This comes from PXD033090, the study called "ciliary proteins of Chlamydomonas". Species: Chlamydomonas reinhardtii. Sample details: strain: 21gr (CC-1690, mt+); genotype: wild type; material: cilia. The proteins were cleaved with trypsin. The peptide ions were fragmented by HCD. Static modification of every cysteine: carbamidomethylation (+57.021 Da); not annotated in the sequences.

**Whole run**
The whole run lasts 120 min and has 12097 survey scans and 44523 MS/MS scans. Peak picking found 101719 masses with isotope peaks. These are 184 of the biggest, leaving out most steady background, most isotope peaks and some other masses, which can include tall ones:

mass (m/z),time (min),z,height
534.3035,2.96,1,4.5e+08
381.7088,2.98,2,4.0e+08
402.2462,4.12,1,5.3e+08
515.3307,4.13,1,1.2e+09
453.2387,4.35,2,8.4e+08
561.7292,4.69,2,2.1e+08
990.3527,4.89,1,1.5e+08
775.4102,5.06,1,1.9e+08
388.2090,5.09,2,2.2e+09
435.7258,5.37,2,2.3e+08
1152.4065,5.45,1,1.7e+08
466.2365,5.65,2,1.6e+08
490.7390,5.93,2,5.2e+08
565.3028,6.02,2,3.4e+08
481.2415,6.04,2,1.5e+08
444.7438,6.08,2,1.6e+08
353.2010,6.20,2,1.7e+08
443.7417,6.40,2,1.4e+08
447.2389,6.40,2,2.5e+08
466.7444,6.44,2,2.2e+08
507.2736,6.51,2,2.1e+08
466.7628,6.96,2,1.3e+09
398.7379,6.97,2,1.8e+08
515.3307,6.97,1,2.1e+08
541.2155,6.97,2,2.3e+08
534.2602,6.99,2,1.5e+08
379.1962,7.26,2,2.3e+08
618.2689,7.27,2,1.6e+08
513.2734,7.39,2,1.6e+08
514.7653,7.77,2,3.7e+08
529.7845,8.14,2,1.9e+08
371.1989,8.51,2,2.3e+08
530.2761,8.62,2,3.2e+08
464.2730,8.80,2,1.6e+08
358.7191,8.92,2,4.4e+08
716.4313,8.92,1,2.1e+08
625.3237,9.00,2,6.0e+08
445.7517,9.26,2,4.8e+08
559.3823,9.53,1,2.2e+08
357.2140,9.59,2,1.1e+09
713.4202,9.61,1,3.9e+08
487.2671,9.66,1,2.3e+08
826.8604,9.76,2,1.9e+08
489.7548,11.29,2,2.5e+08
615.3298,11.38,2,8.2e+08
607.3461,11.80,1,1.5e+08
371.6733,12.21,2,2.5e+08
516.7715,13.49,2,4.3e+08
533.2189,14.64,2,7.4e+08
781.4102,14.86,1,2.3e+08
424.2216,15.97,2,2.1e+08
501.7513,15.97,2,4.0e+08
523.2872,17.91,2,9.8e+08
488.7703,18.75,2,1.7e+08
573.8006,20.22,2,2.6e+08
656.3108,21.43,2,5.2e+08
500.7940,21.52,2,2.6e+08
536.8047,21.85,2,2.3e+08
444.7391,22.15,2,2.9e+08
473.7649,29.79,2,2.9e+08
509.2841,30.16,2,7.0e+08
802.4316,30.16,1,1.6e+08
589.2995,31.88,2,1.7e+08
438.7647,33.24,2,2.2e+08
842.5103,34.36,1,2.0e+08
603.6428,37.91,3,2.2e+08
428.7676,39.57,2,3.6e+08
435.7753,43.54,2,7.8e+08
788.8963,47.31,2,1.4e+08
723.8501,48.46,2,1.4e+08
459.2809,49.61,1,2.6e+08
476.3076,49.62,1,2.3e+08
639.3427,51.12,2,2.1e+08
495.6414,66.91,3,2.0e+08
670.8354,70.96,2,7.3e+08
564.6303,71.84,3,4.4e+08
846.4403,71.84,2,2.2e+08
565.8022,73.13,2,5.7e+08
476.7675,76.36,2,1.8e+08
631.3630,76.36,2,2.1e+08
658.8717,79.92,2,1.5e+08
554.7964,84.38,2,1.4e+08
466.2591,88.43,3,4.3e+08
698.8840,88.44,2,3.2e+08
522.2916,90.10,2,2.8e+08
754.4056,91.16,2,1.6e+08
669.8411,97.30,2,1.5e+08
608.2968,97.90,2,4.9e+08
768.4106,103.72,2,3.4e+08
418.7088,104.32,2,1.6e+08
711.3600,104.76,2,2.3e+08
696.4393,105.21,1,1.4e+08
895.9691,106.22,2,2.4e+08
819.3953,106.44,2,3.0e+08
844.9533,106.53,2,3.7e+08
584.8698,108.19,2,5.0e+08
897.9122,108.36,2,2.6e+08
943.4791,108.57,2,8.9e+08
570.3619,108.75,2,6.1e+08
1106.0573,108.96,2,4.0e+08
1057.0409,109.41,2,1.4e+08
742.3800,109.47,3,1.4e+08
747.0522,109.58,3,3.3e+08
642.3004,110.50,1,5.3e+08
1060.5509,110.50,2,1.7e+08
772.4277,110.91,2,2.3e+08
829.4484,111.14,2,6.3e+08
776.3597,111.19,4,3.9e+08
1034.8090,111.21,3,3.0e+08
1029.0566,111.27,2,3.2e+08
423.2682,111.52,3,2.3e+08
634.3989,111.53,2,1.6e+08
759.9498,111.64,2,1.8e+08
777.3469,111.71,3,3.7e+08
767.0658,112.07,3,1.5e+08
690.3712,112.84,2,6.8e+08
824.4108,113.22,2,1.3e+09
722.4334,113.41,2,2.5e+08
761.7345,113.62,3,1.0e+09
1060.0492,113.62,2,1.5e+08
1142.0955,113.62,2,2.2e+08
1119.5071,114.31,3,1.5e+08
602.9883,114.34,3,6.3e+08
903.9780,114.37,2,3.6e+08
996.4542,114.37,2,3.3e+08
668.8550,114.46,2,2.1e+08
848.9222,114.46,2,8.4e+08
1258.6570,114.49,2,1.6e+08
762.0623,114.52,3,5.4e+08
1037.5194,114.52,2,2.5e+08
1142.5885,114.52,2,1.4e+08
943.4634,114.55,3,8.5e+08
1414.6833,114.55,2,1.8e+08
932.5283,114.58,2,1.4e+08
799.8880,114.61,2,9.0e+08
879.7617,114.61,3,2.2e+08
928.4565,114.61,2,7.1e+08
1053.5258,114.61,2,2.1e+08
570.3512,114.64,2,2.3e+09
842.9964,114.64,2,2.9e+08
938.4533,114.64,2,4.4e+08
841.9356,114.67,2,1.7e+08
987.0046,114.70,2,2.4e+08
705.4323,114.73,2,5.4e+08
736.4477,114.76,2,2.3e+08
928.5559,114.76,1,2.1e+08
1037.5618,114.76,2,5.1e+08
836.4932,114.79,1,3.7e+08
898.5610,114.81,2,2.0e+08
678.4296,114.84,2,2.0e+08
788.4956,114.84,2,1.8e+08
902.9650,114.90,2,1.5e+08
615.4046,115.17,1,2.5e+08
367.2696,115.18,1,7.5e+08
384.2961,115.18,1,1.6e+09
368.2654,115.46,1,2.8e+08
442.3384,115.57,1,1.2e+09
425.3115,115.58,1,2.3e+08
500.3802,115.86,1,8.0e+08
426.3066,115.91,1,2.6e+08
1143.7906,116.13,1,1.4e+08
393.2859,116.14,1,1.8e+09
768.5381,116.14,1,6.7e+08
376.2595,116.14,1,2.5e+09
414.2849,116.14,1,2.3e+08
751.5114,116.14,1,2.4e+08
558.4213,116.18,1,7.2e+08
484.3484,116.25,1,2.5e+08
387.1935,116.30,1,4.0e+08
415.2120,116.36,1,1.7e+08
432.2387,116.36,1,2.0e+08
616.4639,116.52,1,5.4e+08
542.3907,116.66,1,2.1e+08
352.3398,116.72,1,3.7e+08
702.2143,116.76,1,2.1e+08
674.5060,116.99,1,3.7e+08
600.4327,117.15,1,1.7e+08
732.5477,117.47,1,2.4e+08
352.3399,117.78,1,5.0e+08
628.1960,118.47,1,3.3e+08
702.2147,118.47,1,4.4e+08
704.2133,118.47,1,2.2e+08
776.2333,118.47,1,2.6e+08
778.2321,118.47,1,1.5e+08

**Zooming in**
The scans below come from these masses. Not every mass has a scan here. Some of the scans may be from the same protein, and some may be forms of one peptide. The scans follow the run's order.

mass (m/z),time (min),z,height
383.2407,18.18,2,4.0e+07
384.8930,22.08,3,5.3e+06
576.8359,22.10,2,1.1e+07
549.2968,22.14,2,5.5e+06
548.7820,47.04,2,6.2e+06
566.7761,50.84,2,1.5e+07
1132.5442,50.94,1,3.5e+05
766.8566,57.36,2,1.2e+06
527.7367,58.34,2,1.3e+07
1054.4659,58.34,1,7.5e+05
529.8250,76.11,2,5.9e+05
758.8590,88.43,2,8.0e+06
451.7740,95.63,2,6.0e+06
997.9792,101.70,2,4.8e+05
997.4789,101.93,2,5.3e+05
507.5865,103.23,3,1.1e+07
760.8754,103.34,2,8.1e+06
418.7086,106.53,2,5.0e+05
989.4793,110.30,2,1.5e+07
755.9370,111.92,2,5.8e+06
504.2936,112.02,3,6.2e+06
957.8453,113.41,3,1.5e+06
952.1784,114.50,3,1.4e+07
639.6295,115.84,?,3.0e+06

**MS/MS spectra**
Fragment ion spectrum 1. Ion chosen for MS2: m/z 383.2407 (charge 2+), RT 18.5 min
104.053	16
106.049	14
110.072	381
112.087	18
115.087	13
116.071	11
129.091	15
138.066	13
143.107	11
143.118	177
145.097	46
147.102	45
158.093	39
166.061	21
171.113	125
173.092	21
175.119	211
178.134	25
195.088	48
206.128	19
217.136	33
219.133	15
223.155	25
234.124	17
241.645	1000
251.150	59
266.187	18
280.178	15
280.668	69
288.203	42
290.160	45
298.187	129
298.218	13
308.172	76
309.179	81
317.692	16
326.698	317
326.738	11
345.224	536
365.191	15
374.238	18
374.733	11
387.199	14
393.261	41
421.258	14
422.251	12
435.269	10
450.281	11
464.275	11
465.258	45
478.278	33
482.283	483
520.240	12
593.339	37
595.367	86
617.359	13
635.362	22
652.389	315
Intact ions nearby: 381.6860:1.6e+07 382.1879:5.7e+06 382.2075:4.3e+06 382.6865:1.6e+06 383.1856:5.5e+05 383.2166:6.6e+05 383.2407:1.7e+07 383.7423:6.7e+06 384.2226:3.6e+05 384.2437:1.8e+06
Putative peptide: LGLHGLR
Conf.: 99%
Lower-ranked matches: none in contention
Fragment ions:
175.119: y(1)
288.203: y(2)
345.224: y(3)
482.283: y(4)
241.645: y(4)^2+
595.367: y(5)
298.187: y(5)^2+
652.389: y(6)
326.698: y(6)^2+
171.113: b(2)
421.258: b(4)
478.278: b(5)
158.093: y(1)-17
464.275: y(4)-18
465.258: y(4)-17
635.362: y(6)-17
266.187: b(3)-18
143.118: a(2)
393.261: a(4)
450.281: a(5)
374.238: prec-18^2+
195.088: int(HG)
223.155: int(LH-28)
251.150: int(LH)
308.172: int(GLH)
365.191: int(GLHG)
110.072: imm H
112.087: imm R-17

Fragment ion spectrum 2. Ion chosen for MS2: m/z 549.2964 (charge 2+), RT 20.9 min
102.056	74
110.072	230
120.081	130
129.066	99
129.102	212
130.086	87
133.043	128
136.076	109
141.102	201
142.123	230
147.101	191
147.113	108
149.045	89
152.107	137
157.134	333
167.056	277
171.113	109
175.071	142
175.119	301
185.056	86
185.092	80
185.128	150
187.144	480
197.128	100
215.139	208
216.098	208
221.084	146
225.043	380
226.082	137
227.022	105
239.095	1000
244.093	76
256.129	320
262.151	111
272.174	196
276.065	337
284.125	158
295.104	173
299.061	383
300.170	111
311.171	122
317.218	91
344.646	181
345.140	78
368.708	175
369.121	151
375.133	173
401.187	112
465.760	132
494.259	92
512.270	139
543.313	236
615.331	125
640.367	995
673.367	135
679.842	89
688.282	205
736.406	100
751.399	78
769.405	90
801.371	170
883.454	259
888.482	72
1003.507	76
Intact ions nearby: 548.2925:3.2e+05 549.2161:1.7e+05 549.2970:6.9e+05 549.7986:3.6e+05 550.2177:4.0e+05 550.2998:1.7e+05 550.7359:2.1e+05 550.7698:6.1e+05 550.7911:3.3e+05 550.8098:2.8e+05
Putative peptide: LTNEPPEGLK
Conf.: 99%
Lower-ranked matches: none in contention
Fragment ions:
147.113: y(1)
317.218: y(3)
543.313: y(5)
640.367: y(6)
769.405: y(7)
883.454: y(8)
215.139: b(2)
129.102: y(1)-18
130.086: y(1)-17
751.399: y(7)-18
197.128: b(2)-18
311.171: b(3)-18
187.144: a(2)
284.125: int(PEG)
345.140: int(TNE)
494.259: int(PPEGL)
102.056: imm E

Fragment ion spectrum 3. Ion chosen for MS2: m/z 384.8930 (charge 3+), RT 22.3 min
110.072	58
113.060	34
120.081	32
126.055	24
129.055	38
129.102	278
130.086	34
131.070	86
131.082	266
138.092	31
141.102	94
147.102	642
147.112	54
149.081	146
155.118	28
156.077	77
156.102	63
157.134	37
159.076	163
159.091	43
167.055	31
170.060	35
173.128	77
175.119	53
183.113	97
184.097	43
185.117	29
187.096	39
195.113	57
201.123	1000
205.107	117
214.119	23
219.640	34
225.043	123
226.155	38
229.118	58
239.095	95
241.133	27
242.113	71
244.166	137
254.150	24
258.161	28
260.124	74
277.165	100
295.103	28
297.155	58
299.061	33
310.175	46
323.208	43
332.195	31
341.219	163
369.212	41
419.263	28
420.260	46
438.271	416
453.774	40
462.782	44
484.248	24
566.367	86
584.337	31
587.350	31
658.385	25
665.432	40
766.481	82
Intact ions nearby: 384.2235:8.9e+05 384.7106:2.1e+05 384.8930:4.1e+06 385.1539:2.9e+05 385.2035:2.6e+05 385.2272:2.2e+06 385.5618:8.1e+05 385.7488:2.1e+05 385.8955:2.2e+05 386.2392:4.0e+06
Putative peptide: DLSATVKPPPK
Conf.: 99%
Lower-ranked matches: none in contention
Fragment ions:
147.112: y(1)
244.166: y(2)
341.219: y(3)
438.271: y(4)
219.640: y(4)^2+
566.367: y(5)
665.432: y(6)
766.481: y(7)
419.263: y(8)^2+
462.782: y(9)^2+
229.118: b(2)
129.102: y(1)-18
130.086: y(1)-17
226.155: y(2)-18
323.208: y(3)-18
420.260: y(4)-18
453.774: y(9)-18^2+
201.123: a(2)
242.113: int(SAT-18)
260.124: int(SAT)

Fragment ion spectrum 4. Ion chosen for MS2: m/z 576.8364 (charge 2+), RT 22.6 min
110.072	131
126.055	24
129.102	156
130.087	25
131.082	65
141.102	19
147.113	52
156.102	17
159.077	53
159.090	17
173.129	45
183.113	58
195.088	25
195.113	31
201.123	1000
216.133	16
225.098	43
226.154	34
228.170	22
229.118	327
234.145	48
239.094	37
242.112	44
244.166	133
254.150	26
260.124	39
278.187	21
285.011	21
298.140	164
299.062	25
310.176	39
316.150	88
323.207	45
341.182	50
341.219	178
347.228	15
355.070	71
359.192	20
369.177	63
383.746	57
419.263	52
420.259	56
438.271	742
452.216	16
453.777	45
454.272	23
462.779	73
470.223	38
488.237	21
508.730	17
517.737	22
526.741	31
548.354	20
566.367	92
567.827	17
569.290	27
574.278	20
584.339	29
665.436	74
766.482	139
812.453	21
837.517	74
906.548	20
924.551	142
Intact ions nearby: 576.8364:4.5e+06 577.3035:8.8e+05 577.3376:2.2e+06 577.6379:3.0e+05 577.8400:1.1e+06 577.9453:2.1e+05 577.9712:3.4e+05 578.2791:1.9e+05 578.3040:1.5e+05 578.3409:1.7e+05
The same neutral mass as scan 3, in a different charge state and at about the same time. Recurring here: that scan's y(2), y(3), y(4), y(5), y(6), y(7), y(8)^2+ and y(9)^2+.
Putative peptide: DLSATVKPPPK
Conf.: 99%
Lower-ranked matches: none in contention
Fragment ions:
147.113: y(1)
244.166: y(2)
341.219: y(3)
438.271: y(4)
566.367: y(5)
665.436: y(6)
766.482: y(7)
383.746: y(7)^2+
837.517: y(8)
419.263: y(8)^2+
924.551: y(9)
462.779: y(9)^2+
229.118: b(2)
316.150: b(3)
488.237: b(5)
812.453: b(8)
129.102: y(1)-18
130.087: y(1)-17
226.154: y(2)-18
323.207: y(3)-18
420.259: y(4)-18
906.548: y(9)-18
453.777: y(9)-18^2+
298.140: b(3)-18
369.177: b(4)-18
470.223: b(5)-18
569.290: b(6)-18
201.123: a(2)
567.827: prec-18^2+
131.082: int(SA-28)
159.077: int(SA)
195.113: int(PP)
228.170: int(VK)
242.112: int(SAT-18)
260.124: int(SAT)
359.192: int(SATV)

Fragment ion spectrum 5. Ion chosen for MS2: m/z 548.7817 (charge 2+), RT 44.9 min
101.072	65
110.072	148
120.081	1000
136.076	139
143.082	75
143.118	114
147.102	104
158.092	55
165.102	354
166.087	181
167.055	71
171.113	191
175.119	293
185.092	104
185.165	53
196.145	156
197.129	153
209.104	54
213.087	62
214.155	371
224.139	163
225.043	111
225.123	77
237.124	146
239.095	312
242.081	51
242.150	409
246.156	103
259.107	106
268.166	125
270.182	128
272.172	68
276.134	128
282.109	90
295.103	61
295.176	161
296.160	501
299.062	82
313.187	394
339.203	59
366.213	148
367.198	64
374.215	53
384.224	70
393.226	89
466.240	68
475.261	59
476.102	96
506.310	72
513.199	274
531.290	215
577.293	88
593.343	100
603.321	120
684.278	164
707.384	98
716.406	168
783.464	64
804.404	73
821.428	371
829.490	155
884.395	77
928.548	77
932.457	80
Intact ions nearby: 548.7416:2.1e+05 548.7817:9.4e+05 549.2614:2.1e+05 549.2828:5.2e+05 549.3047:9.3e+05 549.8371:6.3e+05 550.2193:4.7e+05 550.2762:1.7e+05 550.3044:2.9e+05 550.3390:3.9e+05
Putative peptide: FQNNSLFAR
Conf.: 99%
Lower-ranked matches: none in contention
Fragment ions:
175.119: y(1)
246.156: y(2)
393.226: y(3)
506.310: y(4)
593.343: y(5)
707.384: y(6)
821.428: y(7)
276.134: b(2)
158.092: y(1)-17
804.404: y(7)-17
932.457: y(8)-17
466.240: y(8)-18^2+
259.107: b(2)-17
101.072: imm Q
120.081: imm F

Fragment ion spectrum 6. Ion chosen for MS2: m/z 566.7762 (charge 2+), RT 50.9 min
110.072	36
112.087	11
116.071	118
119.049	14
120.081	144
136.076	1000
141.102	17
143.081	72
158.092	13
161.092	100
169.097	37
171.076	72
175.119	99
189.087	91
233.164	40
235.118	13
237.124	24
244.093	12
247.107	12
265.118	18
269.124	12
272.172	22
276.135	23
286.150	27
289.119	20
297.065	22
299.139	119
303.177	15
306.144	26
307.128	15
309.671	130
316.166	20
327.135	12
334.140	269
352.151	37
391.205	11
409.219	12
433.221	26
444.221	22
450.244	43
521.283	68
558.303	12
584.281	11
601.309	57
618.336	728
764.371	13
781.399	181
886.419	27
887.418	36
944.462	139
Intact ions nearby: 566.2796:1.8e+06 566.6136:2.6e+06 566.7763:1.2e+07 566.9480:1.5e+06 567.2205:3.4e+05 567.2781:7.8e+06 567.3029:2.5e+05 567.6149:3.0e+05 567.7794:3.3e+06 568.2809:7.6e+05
Putative peptide: STYYPAFQR
Conf.: 99%
Lower-ranked matches: none in contention
Fragment ions:
175.119: y(1)
303.177: y(2)
450.244: y(3)
521.283: y(4)
618.336: y(5)
309.671: y(5)^2+
781.399: y(6)
391.205: y(6)^2+
944.462: y(7)
189.087: b(2)
352.151: b(3)
158.092: y(1)-17
286.150: y(2)-17
433.221: y(3)-17
601.309: y(5)-17
764.371: y(6)-17
171.076: b(2)-18
334.140: b(3)-18
161.092: a(2)
141.102: int(PA-28)
169.097: int(PA)
237.124: int(TY-28)
247.107: int(TY-18)
265.118: int(TY)
276.135: int(FQ)
299.139: int(YY-28)
316.166: int(PAF)
327.135: int(YY)
444.221: int(PAFQ)
112.087: imm R-17
120.081: imm F
136.076: imm Y

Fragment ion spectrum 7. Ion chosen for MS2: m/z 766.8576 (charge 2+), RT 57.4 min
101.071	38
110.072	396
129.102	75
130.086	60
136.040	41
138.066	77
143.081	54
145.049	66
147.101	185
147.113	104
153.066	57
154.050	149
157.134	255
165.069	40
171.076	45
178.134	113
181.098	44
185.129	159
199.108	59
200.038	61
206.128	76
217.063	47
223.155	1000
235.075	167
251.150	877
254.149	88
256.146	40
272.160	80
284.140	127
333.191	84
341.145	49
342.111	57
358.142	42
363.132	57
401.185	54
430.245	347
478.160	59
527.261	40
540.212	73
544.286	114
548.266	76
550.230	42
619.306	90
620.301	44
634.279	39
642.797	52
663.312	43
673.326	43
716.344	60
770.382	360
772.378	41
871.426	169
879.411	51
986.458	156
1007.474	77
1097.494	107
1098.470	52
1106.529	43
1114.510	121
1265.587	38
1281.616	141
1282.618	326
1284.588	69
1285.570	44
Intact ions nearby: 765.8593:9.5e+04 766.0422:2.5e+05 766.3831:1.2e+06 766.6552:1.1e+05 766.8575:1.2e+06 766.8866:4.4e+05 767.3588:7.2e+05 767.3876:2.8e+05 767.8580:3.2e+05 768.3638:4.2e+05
Putative peptide: ALSM(+15.99)QDTPENPWK
Conf.: 99%
Lower-ranked matches: none in contention
Fragment ions:
147.113: y(1)
333.191: y(2)
430.245: y(3)
544.286: y(4)
673.326: y(5)
770.382: y(6)
871.426: y(7)
986.458: y(8)
1114.510: y(9)
185.129: b(2)
272.160: b(3)
129.102: y(1)-18
130.086: y(1)-17
527.261: y(4)-17
1097.494: y(9)-17
1284.588: y(11)-64
254.149: b(3)-18
401.185: b(4)-18
157.134: a(2)
341.145: int(PEN)
363.132: int(SM(+15.99)Q)
478.160: int(SM(+15.99)QD)
101.071: imm Q

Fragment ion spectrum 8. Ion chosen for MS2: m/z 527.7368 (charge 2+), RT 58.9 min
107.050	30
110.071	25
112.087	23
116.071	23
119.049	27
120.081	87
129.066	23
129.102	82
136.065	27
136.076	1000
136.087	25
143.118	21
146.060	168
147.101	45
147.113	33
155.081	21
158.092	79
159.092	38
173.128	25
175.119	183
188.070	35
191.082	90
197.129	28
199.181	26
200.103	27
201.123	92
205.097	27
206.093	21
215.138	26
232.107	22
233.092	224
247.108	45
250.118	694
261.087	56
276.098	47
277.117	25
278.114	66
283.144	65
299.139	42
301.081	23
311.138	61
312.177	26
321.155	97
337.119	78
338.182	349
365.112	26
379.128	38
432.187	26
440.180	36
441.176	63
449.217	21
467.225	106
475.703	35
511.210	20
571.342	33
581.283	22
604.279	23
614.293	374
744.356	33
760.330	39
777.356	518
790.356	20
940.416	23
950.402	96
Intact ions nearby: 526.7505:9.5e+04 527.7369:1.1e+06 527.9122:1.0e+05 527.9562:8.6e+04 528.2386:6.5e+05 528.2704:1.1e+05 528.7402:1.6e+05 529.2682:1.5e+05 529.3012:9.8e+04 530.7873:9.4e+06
Putative peptide: NYYFEYR
Conf.: 99%
Lower-ranked matches: none in contention
Fragment ions:
175.119: y(1)
338.182: y(2)
467.225: y(3)
614.293: y(4)
777.356: y(5)
940.416: y(6)
278.114: b(2)
441.176: b(3)
158.092: y(1)-17
321.155: y(2)-17
449.217: y(3)-18
299.139: y(4)-17^2+
760.330: y(5)-17
261.087: b(2)-17
250.118: a(2)
277.117: int(FE)
283.144: int(YF-28)
311.138: int(YF)
440.180: int(YFE)
112.087: imm R-17
120.081: imm F
136.076: imm Y

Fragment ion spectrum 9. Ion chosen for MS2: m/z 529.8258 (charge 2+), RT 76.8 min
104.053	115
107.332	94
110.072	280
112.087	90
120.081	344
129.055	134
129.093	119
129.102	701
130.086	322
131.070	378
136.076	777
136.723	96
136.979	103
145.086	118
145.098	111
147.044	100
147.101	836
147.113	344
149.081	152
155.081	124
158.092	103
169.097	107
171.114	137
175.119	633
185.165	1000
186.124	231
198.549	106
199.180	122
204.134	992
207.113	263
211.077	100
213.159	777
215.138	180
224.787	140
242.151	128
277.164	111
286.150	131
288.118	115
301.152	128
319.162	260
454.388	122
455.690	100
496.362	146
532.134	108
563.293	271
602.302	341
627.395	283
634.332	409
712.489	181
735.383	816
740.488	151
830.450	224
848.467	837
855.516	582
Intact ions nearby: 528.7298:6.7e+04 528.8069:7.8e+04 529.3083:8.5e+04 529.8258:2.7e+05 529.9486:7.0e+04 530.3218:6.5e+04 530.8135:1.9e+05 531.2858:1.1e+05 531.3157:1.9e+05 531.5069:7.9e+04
Putative peptide: RLLIMLDGK
Conf.: 99%
Lower-ranked matches: none in contention
Fragment ions:
147.113: y(1)
204.134: y(2)
319.162: y(3)
563.293: y(5)
496.362: b(4)
627.395: b(5)
740.488: b(6)
855.516: b(7)
129.102: y(1)-18
130.086: y(1)-17
186.124: y(2)-18
301.152: y(3)-18
712.489: a(6)
104.053: imm M
112.087: imm R-17

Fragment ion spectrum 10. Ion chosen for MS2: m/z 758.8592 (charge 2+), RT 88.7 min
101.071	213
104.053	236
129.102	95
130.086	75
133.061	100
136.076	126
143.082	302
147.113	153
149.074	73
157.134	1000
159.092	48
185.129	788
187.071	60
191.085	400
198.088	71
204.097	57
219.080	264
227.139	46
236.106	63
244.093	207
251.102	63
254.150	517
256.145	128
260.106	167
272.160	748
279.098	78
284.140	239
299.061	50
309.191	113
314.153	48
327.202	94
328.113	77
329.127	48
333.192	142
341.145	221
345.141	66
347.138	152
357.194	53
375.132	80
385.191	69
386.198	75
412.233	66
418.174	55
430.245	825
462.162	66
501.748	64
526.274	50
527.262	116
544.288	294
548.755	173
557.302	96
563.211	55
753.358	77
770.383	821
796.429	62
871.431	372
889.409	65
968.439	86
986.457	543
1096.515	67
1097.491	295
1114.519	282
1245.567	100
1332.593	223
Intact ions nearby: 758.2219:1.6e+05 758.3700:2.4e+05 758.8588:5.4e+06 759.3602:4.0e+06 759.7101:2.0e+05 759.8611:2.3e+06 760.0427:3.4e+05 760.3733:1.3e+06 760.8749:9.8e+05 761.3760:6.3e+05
Relative to scan 7, the neutral mass is about 16.00 Da lighter. Shared peaks include that scan's y(1), y(2), y(3), y(4), y(6), y(7), y(8) and y(9).
Putative peptide: ALSMQDTPENPWK
Conf.: 99%
Lower-ranked matches: none in contention
Fragment ions:
147.113: y(1)
333.192: y(2)
430.245: y(3)
544.288: y(4)
770.383: y(6)
871.431: y(7)
986.457: y(8)
1114.519: y(9)
1245.567: y(10)
1332.593: y(11)
185.129: b(2)
272.160: b(3)
129.102: y(1)-18
130.086: y(1)-17
412.233: y(3)-18
526.274: y(4)-18
527.262: y(4)-17
753.358: y(6)-17
968.439: y(8)-18
1096.515: y(9)-18
1097.491: y(9)-17
548.755: y(9)-18^2+
254.150: b(3)-18
385.191: b(4)-18
157.134: a(2)
191.085: int(SM-28)
219.080: int(SM)
244.093: int(QD)
256.145: int(PW-28)
260.106: int(MQ)
284.140: int(PW)
329.127: int(SMQ-18)
341.145: int(PEN)
345.141: int(QDT)
347.138: int(SMQ)
375.132: int(MQD)
462.162: int(SMQD)
101.071: imm Q
104.053: imm M
159.092: imm W

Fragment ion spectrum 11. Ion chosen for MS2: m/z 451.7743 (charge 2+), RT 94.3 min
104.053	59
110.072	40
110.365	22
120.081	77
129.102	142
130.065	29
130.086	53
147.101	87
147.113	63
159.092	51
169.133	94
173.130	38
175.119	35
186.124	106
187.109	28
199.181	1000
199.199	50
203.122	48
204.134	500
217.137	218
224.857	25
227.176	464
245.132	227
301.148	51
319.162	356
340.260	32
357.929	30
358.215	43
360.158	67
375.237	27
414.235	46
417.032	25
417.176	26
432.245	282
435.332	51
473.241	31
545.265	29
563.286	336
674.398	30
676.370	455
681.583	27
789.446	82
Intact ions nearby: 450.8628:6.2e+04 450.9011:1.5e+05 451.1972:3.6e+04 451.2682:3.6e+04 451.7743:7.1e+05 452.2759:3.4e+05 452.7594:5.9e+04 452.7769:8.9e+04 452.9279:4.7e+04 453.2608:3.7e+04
Against scan 9, this peptide measures about 156.10 Da lighter. The peaks in common include that scan's y(1), y(2), y(3) and y(5). Shifted by that mass: that scan's b(4) to 340.260 (b(3) here).
Putative peptide: LLIMLDGK
Conf.: 99%
Lower-ranked matches: none in contention
Fragment ions:
147.113: y(1)
204.134: y(2)
319.162: y(3)
432.245: y(4)
563.286: y(5)
676.370: y(6)
227.176: b(2)
340.260: b(3)
129.102: y(1)-18
130.086: y(1)-17
186.124: y(2)-18
187.109: y(2)-17
301.148: y(3)-18
414.235: y(4)-18
199.181: a(2)
217.137: int(IM-28)
245.132: int(IM)
358.215: int(LIM)
360.158: int(MLD)
473.241: int(IMLD)
104.053: imm M

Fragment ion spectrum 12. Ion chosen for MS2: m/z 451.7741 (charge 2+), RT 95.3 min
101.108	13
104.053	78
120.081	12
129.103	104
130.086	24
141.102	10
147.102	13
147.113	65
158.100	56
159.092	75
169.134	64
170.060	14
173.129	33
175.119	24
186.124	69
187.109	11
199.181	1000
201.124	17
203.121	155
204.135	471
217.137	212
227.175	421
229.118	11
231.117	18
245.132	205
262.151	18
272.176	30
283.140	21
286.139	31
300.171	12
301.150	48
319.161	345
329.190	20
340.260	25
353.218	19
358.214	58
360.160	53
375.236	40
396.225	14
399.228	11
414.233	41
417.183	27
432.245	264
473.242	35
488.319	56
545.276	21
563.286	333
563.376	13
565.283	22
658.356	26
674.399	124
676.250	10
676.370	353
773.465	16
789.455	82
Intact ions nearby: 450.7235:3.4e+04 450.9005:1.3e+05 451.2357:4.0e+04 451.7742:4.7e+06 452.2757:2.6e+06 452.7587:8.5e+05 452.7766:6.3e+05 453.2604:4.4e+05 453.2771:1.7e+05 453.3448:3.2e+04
Same precursor as scan 11. The peaks in common include scan 11's b(2), b(3), y(1), y(2), y(3), y(4), y(5) and y(6).
Putative peptide: LLIMLDGK
Conf.: 99%
Lower-ranked matches: none in contention
Fragment ions:
147.113: y(1)
204.135: y(2)
319.161: y(3)
432.245: y(4)
563.286: y(5)
676.370: y(6)
789.455: y(7)
227.175: b(2)
340.260: b(3)
129.103: y(1)-18
130.086: y(1)-17
186.124: y(2)-18
187.109: y(2)-17
301.150: y(3)-18
414.233: y(4)-18
545.276: y(5)-18
658.356: y(6)-18
199.181: a(2)
201.124: int(LD-28)
217.137: int(IM-28)
229.118: int(LD)
245.132: int(IM)
286.139: int(LDG)
358.214: int(LIM)
360.160: int(MLD)
417.183: int(MLDG)
473.242: int(IMLD)
101.108: imm K
104.053: imm M

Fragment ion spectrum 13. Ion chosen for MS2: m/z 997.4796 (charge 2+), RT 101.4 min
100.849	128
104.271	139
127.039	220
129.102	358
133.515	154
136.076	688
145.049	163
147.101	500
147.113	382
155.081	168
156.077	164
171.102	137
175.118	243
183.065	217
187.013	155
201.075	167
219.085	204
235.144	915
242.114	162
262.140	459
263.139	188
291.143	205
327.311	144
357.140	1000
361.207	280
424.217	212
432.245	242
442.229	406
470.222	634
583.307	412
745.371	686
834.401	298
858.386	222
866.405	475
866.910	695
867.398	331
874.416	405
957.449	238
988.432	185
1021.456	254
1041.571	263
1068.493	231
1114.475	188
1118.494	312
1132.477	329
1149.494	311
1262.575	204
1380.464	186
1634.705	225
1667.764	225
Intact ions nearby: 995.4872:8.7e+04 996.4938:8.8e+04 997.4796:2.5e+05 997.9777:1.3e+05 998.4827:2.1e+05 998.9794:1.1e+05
Putative peptide: YVPGSDLIQM(+15.99)EPSEAVDK
Conf.: 99%
Lower-ranked matches: none in contention
Fragment ions:
147.113: y(1)
262.140: y(2)
361.207: y(3)
432.245: y(4)
745.371: y(7)
874.416: y(8)
1021.456: y(9)
1149.494: y(10)
1262.575: y(11)
866.405: y(16)^2+
263.139: b(2)
129.102: y(1)-18
957.449: y(9)-64
1132.477: y(10)-17
235.144: a(2)
242.114: int(PGS)
357.140: int(PGSD)
470.222: int(PGSDL)
583.307: int(PGSDLI)
136.076: imm Y
866.910: y(16)^2+ M+1

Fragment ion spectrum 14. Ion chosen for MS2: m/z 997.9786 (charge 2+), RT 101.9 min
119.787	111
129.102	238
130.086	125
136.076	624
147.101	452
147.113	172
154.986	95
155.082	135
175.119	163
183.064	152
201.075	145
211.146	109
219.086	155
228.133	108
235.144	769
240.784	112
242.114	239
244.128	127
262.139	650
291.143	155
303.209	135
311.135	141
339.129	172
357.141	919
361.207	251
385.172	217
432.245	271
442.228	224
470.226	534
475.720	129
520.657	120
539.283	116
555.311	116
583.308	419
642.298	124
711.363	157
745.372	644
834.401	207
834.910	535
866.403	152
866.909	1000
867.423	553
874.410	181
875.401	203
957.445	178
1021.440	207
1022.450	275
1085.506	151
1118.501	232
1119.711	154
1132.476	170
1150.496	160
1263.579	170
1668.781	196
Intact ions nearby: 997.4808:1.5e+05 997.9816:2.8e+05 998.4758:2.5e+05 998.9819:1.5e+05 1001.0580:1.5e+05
Putative peptide: YVPGSDLIQM(+15.99)EPSEAVDK with an M+1 precursor
Conf.: 60%
Lower-ranked matches: YVPGSDLIQ(+0.98)M(+15.99)EPSEAVDK (prob. 30%)
Fragment ions (first sequence):
147.113: y(1)
262.139: y(2)
361.207: y(3)
432.245: y(4)
745.372: y(7)
874.410: y(8)
1021.440: y(9)
866.403: y(16)^2+
129.102: y(1)-18
130.086: y(1)-17
244.128: y(2)-18
957.445: y(9)-64
1085.506: y(10)-64
1132.476: y(10)-17
235.144: a(2)
242.114: int(PGS)
357.141: int(PGSD)
385.172: int(PSEA)
470.226: int(PGSDL)
583.308: int(PGSDLI)
136.076: imm Y
866.909: y(16)^2+ M+1
1022.450: y(9) M+1

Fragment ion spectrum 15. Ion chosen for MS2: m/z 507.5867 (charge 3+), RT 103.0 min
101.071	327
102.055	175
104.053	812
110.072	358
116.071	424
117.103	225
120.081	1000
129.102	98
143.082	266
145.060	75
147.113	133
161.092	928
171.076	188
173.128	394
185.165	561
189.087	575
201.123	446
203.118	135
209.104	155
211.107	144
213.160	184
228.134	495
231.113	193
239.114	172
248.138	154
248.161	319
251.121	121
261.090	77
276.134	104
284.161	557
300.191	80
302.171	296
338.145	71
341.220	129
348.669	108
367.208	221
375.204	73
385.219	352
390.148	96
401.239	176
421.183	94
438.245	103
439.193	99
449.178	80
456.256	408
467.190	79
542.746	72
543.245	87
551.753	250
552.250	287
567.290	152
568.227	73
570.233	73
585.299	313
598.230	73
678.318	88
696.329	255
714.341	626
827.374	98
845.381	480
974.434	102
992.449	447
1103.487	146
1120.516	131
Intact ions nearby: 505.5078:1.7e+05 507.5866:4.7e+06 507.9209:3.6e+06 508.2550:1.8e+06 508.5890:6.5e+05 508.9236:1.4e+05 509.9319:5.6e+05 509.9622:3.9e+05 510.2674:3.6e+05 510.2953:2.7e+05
Putative peptide: TSLVQFMEEAHTK
Conf.: 99%
Lower-ranked matches: none in contention
Fragment ions:
147.113: y(1)
248.161: y(2)
385.219: y(3)
456.256: y(4)
585.299: y(5)
714.341: y(6)
845.381: y(7)
992.449: y(8)
1120.516: y(9)
189.087: b(2)
302.171: b(3)
401.239: b(4)
129.102: y(1)-18
116.071: y(2)-17^2+
367.208: y(3)-18
438.245: y(4)-18
567.290: y(5)-18
696.329: y(6)-18
348.669: y(6)-18^2+
827.374: y(7)-18
974.434: y(8)-18
1103.487: y(9)-17
551.753: y(9)-18^2+
552.250: y(9)-17^2+
171.076: b(2)-18
284.161: b(3)-18
161.092: a(2)
173.128: int(SL-28)
185.165: int(LV-28)
201.123: int(SL)
209.104: int(AH)
213.160: int(LV)
228.134: int(VQ)
239.114: int(HT)
248.138: int(QF-28)
261.090: int(ME)
276.134: int(QF)
300.191: int(SLV)
338.145: int(EAH)
341.220: int(LVQ)
375.204: int(VQF)
439.193: int(EAHT)
467.190: int(EEAH)
101.071: imm Q
102.055: imm E
104.053: imm M
110.072: imm H
120.081: imm F

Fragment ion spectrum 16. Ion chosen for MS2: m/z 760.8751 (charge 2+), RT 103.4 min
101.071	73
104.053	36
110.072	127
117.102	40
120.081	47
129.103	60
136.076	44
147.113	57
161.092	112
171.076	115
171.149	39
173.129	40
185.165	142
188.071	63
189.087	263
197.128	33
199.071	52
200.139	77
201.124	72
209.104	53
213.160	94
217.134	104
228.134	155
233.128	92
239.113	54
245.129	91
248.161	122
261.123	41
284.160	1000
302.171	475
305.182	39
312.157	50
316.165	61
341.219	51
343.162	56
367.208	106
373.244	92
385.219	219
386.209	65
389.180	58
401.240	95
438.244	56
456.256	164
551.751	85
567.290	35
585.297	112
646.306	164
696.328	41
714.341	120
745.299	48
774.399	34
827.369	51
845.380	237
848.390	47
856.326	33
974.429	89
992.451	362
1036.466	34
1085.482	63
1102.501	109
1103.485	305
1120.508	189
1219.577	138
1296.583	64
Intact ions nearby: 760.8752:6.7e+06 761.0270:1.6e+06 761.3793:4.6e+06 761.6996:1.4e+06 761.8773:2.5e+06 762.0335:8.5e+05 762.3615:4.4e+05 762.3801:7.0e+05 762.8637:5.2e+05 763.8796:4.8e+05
The same neutral mass as scan 15, in a different charge state and at about the same time. Shared peaks include that scan's y(2), y(3), y(4), y(5), y(6), y(7), y(8) and y(9).
Putative peptide: TSLVQFMEEAHTK
Conf.: 99%
Lower-ranked matches: none in contention
Fragment ions:
147.113: y(1)
248.161: y(2)
385.219: y(3)
456.256: y(4)
585.297: y(5)
714.341: y(6)
845.380: y(7)
992.451: y(8)
1120.508: y(9)
1219.577: y(10)
189.087: b(2)
302.171: b(3)
401.240: b(4)
129.103: y(1)-18
367.208: y(3)-18
438.244: y(4)-18
567.290: y(5)-18
696.328: y(6)-18
827.369: y(7)-18
1102.501: y(9)-18
1103.485: y(9)-17
551.751: y(9)-18^2+
171.076: b(2)-18
284.160: b(3)-18
161.092: a(2)
373.244: a(4)
173.129: int(SL-28)
185.165: int(LV-28)
200.139: int(VQ-28)
201.124: int(SL)
209.104: int(AH)
213.160: int(LV)
228.134: int(VQ)
239.113: int(HT)
341.219: int(LVQ)
101.071: imm Q
104.053: imm M
110.072: imm H
120.081: imm F

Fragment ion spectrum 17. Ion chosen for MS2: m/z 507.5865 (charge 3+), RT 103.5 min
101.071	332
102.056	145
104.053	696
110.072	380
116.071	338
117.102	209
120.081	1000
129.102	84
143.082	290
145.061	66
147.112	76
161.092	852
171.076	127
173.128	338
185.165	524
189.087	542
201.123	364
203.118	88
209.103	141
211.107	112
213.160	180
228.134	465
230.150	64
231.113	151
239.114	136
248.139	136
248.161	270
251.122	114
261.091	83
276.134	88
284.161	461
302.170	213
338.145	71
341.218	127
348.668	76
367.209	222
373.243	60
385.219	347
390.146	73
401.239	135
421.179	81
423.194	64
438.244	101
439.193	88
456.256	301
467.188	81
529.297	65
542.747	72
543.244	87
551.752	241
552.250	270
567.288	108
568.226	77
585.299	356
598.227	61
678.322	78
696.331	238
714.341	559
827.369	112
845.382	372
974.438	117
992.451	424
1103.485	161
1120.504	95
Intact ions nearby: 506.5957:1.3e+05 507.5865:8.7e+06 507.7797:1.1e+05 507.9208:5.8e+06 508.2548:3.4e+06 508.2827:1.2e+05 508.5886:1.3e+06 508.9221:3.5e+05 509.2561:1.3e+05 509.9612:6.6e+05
The same precursor as scan 15. Shared peaks include scan 15's y(2), y(3), y(4), y(5), y(6), y(7), y(8) and y(9).
Putative peptide: TSLVQFMEEAHTK
Conf.: 99%
Lower-ranked matches: none in contention
Fragment ions:
147.112: y(1)
248.161: y(2)
385.219: y(3)
456.256: y(4)
585.299: y(5)
714.341: y(6)
845.382: y(7)
423.194: y(7)^2+
992.451: y(8)
1120.504: y(9)
189.087: b(2)
302.170: b(3)
401.239: b(4)
529.297: b(5)
129.102: y(1)-18
230.150: y(2)-18
116.071: y(2)-17^2+
367.209: y(3)-18
438.244: y(4)-18
567.288: y(5)-18
696.331: y(6)-18
348.668: y(6)-18^2+
827.369: y(7)-18
974.438: y(8)-18
1103.485: y(9)-17
551.752: y(9)-18^2+
552.250: y(9)-17^2+
171.076: b(2)-18
284.161: b(3)-18
161.092: a(2)
373.243: a(4)
173.128: int(SL-28)
185.165: int(LV-28)
201.123: int(SL)
209.103: int(AH)
213.160: int(LV)
228.134: int(VQ)
239.114: int(HT)
248.139: int(QF-28)
261.091: int(ME)
276.134: int(QF)
338.145: int(EAH)
341.218: int(LVQ)
439.193: int(EAHT)
467.188: int(EEAH)
101.071: imm Q
102.056: imm E
104.053: imm M
110.072: imm H
120.081: imm F

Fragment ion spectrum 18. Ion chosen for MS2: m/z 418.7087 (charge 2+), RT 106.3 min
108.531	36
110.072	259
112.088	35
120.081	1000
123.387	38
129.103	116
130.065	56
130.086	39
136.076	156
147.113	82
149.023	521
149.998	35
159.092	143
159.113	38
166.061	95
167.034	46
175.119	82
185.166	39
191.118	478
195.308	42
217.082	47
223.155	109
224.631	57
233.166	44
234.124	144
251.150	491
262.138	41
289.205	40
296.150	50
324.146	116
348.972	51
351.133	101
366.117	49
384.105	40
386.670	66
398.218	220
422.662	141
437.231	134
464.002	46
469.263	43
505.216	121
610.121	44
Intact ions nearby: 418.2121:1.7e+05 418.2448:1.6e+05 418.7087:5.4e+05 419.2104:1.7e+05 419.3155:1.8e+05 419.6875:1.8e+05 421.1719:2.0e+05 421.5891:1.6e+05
Putative peptide: no reliable match

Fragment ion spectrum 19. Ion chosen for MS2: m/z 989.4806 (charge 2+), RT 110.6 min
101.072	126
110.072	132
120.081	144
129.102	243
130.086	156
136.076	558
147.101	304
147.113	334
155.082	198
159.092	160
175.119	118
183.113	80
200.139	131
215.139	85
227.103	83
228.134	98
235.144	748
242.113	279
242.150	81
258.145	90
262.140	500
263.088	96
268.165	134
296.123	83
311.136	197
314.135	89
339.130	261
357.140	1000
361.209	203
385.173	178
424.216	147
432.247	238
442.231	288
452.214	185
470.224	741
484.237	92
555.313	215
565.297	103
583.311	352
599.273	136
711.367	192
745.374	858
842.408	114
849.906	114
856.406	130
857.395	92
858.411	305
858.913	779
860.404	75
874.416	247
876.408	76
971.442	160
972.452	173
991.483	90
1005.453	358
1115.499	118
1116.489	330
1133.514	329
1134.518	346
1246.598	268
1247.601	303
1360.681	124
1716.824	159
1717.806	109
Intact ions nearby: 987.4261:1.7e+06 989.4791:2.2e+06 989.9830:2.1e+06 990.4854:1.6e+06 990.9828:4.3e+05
Against scan 13, this peptide measures about 16.00 Da lighter. Recurring here: scan 13's y(1), y(2), y(3), y(4), y(7) and y(8). Moved by the same mass, divided by the ion's charge: that scan's y(9) to 1005.453, y(10) to 1133.514, y(11) to 1246.598, y(16)^2+ to 858.411.
Putative peptide: YVPGSDLIQMEPSEAVDK
Conf.: 99%
Lower-ranked matches: none in contention
Fragment ions:
147.113: y(1)
262.140: y(2)
361.209: y(3)
432.247: y(4)
745.374: y(7)
874.416: y(8)
1005.453: y(9)
1133.514: y(10)
1246.598: y(11)
858.411: y(16)^2+
1716.824: b(16)
129.102: y(1)-18
130.086: y(1)-17
856.406: y(8)-18
857.395: y(8)-17
1115.499: y(10)-18
1116.489: y(10)-17
849.906: y(16)-17^2+
235.144: a(2)
242.113: int(PGS)
296.123: int(EPS-18)
314.135: int(EPS)
357.140: int(PGSD)
385.173: int(PSEA)
470.224: int(PGSDL)
484.237: int(PSEAV)
583.311: int(PGSDLI)
101.072: imm Q
136.076: imm Y
1134.518: y(10) M+1
1247.601: y(11) M+1

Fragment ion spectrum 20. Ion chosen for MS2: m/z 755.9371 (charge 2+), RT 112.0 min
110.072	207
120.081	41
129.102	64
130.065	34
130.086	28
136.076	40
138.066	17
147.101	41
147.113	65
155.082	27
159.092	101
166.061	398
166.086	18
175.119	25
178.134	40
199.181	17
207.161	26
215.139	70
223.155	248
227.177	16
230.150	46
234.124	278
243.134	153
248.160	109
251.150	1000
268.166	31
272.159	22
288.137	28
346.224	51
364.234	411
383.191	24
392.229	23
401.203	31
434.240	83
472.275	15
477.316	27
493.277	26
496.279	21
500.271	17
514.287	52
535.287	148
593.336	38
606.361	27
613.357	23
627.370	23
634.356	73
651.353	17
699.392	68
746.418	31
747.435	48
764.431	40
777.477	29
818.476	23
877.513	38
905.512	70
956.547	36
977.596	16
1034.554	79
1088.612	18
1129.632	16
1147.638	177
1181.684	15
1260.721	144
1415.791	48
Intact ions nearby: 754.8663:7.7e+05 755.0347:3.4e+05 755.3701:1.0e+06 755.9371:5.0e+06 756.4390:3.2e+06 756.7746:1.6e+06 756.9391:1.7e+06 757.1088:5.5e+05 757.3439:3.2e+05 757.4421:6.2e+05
Putative peptide: IHILESAIVTWTK
Conf.: 99%
Lower-ranked matches: none in contention
Fragment ions:
147.113: y(1)
248.160: y(2)
434.240: y(3)
535.287: y(4)
634.356: y(5)
747.435: y(6)
818.476: y(7)
905.512: y(8)
1034.554: y(9)
1147.638: y(10)
1260.721: y(11)
699.392: y(12)^2+
251.150: b(2)
364.234: b(3)
477.316: b(4)
606.361: b(5)
764.431: b(7)
877.513: b(8)
129.102: y(1)-18
130.086: y(1)-17
230.150: y(2)-18
1129.632: y(10)-18
346.224: b(3)-18
746.418: b(7)-18
223.155: a(2)
199.181: int(IL-28)
215.139: int(LE-28)
227.177: int(IL)
243.134: int(LE)
272.159: int(SAI)
401.203: int(LESA)
493.277: int(HILE)
110.072: imm H
159.092: imm W

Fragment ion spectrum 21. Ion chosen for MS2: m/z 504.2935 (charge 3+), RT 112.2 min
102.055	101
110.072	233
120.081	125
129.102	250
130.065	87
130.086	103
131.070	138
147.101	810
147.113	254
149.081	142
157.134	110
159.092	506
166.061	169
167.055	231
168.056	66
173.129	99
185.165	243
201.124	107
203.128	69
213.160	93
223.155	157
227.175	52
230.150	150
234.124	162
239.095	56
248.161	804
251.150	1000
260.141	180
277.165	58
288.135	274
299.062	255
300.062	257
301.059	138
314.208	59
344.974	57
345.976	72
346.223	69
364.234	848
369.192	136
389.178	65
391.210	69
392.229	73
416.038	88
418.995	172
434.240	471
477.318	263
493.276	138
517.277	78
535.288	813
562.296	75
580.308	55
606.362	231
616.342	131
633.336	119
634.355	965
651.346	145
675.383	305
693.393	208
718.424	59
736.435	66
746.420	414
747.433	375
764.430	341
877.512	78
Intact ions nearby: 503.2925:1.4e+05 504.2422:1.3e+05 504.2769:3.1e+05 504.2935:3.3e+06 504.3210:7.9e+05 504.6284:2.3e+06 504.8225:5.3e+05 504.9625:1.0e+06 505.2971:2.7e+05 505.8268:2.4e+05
Same neutral mass as scan 20, at another charge and at about the same time. Shared peaks include scan 20's b(7), b(8), y(1), y(2), y(3), y(4), y(5) and y(6).
Putative peptide: IHILESAIVTWTK
Conf.: 99%
Lower-ranked matches: none in contention
Fragment ions:
147.113: y(1)
248.161: y(2)
434.240: y(3)
535.288: y(4)
634.355: y(5)
747.433: y(6)
251.150: b(2)
364.234: b(3)
477.318: b(4)
606.362: b(5)
693.393: b(6)
764.430: b(7)
877.512: b(8)
129.102: y(1)-18
130.086: y(1)-17
230.150: y(2)-18
517.277: y(4)-18
616.342: y(5)-18
346.223: b(3)-18
675.383: b(6)-18
746.420: b(7)-18
223.155: a(2)
736.435: a(7)
173.129: int(VT-28)
185.165: int(IV-28)
201.124: int(VT)
213.160: int(IV)
227.175: int(IL)
260.141: int(TW-28)
288.135: int(TW)
314.208: int(IVT)
493.276: int(HILE)
102.055: imm E
110.072: imm H
159.092: imm W

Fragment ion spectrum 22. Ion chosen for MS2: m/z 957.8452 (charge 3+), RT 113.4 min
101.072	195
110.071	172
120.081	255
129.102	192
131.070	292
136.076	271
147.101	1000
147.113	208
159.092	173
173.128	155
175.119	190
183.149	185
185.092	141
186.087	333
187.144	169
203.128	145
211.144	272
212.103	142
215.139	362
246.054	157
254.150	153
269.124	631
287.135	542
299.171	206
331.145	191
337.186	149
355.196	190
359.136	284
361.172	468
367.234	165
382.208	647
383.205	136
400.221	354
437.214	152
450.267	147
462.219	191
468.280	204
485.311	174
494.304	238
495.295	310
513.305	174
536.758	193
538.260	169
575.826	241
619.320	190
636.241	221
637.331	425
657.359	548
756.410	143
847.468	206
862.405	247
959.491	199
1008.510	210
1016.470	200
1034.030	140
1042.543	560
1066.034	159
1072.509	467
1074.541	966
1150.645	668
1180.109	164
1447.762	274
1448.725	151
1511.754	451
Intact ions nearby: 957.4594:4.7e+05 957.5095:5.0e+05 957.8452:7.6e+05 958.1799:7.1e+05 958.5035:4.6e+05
Putative peptide: GQTLLPLPPQNTVPTLQPEQSM(+15.99)HSLK with an M+1 precursor
Conf.: 90%
Lower-ranked matches: none in contention
Fragment ions:
147.113: y(1)
1072.509: y(9)
536.758: y(9)^2+
1511.754: y(13)
1074.541: y(19)^2+
186.087: b(2)
287.135: b(3)
400.221: b(4)
513.305: b(5)
129.102: y(1)-18
1008.510: y(9)-64
1447.762: y(13)-64
1042.543: y(19)-64^2+
1066.034: y(19)-17^2+
269.124: b(3)-18
382.208: b(4)-18
495.295: b(5)-18
485.311: a(5)
437.214: int(PPQN)
538.260: int(PPQNT)
637.331: int(PPQNTV)
101.072: imm Q
110.071: imm H

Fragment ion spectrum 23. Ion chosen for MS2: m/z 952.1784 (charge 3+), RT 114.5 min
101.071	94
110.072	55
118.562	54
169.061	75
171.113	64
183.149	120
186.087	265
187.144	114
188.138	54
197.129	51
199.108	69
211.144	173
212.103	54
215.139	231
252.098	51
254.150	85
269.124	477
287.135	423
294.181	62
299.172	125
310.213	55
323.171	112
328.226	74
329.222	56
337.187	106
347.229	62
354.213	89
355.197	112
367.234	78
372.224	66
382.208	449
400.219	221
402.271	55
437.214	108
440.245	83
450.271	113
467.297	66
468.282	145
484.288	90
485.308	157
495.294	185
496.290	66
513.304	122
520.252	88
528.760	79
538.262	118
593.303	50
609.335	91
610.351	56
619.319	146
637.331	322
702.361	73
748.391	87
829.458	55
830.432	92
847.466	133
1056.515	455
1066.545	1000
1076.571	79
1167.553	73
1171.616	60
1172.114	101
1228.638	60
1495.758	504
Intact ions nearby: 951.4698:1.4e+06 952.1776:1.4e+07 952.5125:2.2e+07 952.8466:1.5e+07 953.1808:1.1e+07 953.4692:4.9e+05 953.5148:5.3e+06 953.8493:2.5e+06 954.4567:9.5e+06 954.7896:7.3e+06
Putative peptide: GQTLLPLPPQNTVPTLQPEQSMHSLK
Conf.: 90%
Lower-ranked matches: none in contention
Fragment ions:
347.229: y(3)
484.288: y(4)
702.361: y(6)
1056.515: y(9)
528.760: y(9)^2+
1495.758: y(13)
1066.545: y(19)^2+
1171.616: y(21)^2+
186.087: b(2)
287.135: b(3)
400.219: b(4)
513.304: b(5)
610.351: b(6)
329.222: y(3)-18
520.252: y(9)-17^2+
1167.553: y(10)-17
169.061: b(2)-17
269.124: b(3)-18
382.208: b(4)-18
495.294: b(5)-18
372.224: a(4)
485.308: a(5)
171.113: int(PT-28)
183.149: int(LP-28)
187.144: int(TL-28)
197.129: int(VP)
199.108: int(PT)
211.144: int(LP)
215.139: int(TL)
310.213: int(TLL-18)
323.171: int(PPQ)
328.226: int(TLL)
437.214: int(PPQN)
538.262: int(PPQNT)
637.331: int(PPQNTV)
101.071: imm Q
110.072: imm H
1172.114: y(21)^2+ M+1

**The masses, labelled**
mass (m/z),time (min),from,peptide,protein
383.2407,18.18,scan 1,LGLHGLR,ADP-ribosylation factor (A8IL29)
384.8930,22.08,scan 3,DLSATVKPPPK,ODA4
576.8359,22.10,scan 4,DLSATVKPPPK,ODA4
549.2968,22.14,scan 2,LTNEPPEGLK,a variant or close relative of ODA4
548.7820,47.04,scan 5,FQNNSLFAR,ODA4
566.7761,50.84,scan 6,STYYPAFQR,ODA4
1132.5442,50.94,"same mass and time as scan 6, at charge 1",STYYPAFQR,ODA4
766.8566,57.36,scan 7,ALSM(+15.99)QDTPENPWK,ODA4
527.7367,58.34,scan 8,NYYFEYR,ODA4
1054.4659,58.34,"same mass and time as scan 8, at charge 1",NYYFEYR,ODA4
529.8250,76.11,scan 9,RLLIMLDGK,ODA4
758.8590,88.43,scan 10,ALSMQDTPENPWK,ODA4
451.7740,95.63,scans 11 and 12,LLIMLDGK,ODA4
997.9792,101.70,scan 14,YVPGSDLIQM(+15.99)EPSEAVDK with an M+1 precursor (uncertain),ODA4
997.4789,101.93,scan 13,YVPGSDLIQM(+15.99)EPSEAVDK,ODA4
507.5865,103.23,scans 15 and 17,TSLVQFMEEAHTK,ODA4
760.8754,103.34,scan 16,TSLVQFMEEAHTK,ODA4
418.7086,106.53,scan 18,unknown,-
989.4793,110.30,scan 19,YVPGSDLIQMEPSEAVDK,ODA4
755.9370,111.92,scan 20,IHILESAIVTWTK,ODA4
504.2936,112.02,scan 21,IHILESAIVTWTK,ODA4
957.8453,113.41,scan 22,GQTLLPLPPQNTVPTLQPEQSM(+15.99)HSLK with an M+1 precursor,ODA4
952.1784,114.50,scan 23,GQTLLPLPPQNTVPTLQPEQSMHSLK,ODA4
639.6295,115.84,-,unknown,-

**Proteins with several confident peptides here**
- Scans 2, 3, 4, 5, 6, 7, 8, 9, 10, 11, 12, 13, 14, 15, 16, 17, 19, 20, 21, 22 and 23: 12 peptides of Dynein beta chain, flagellar outer arm (ODA4, Q39565) or of its close relatives.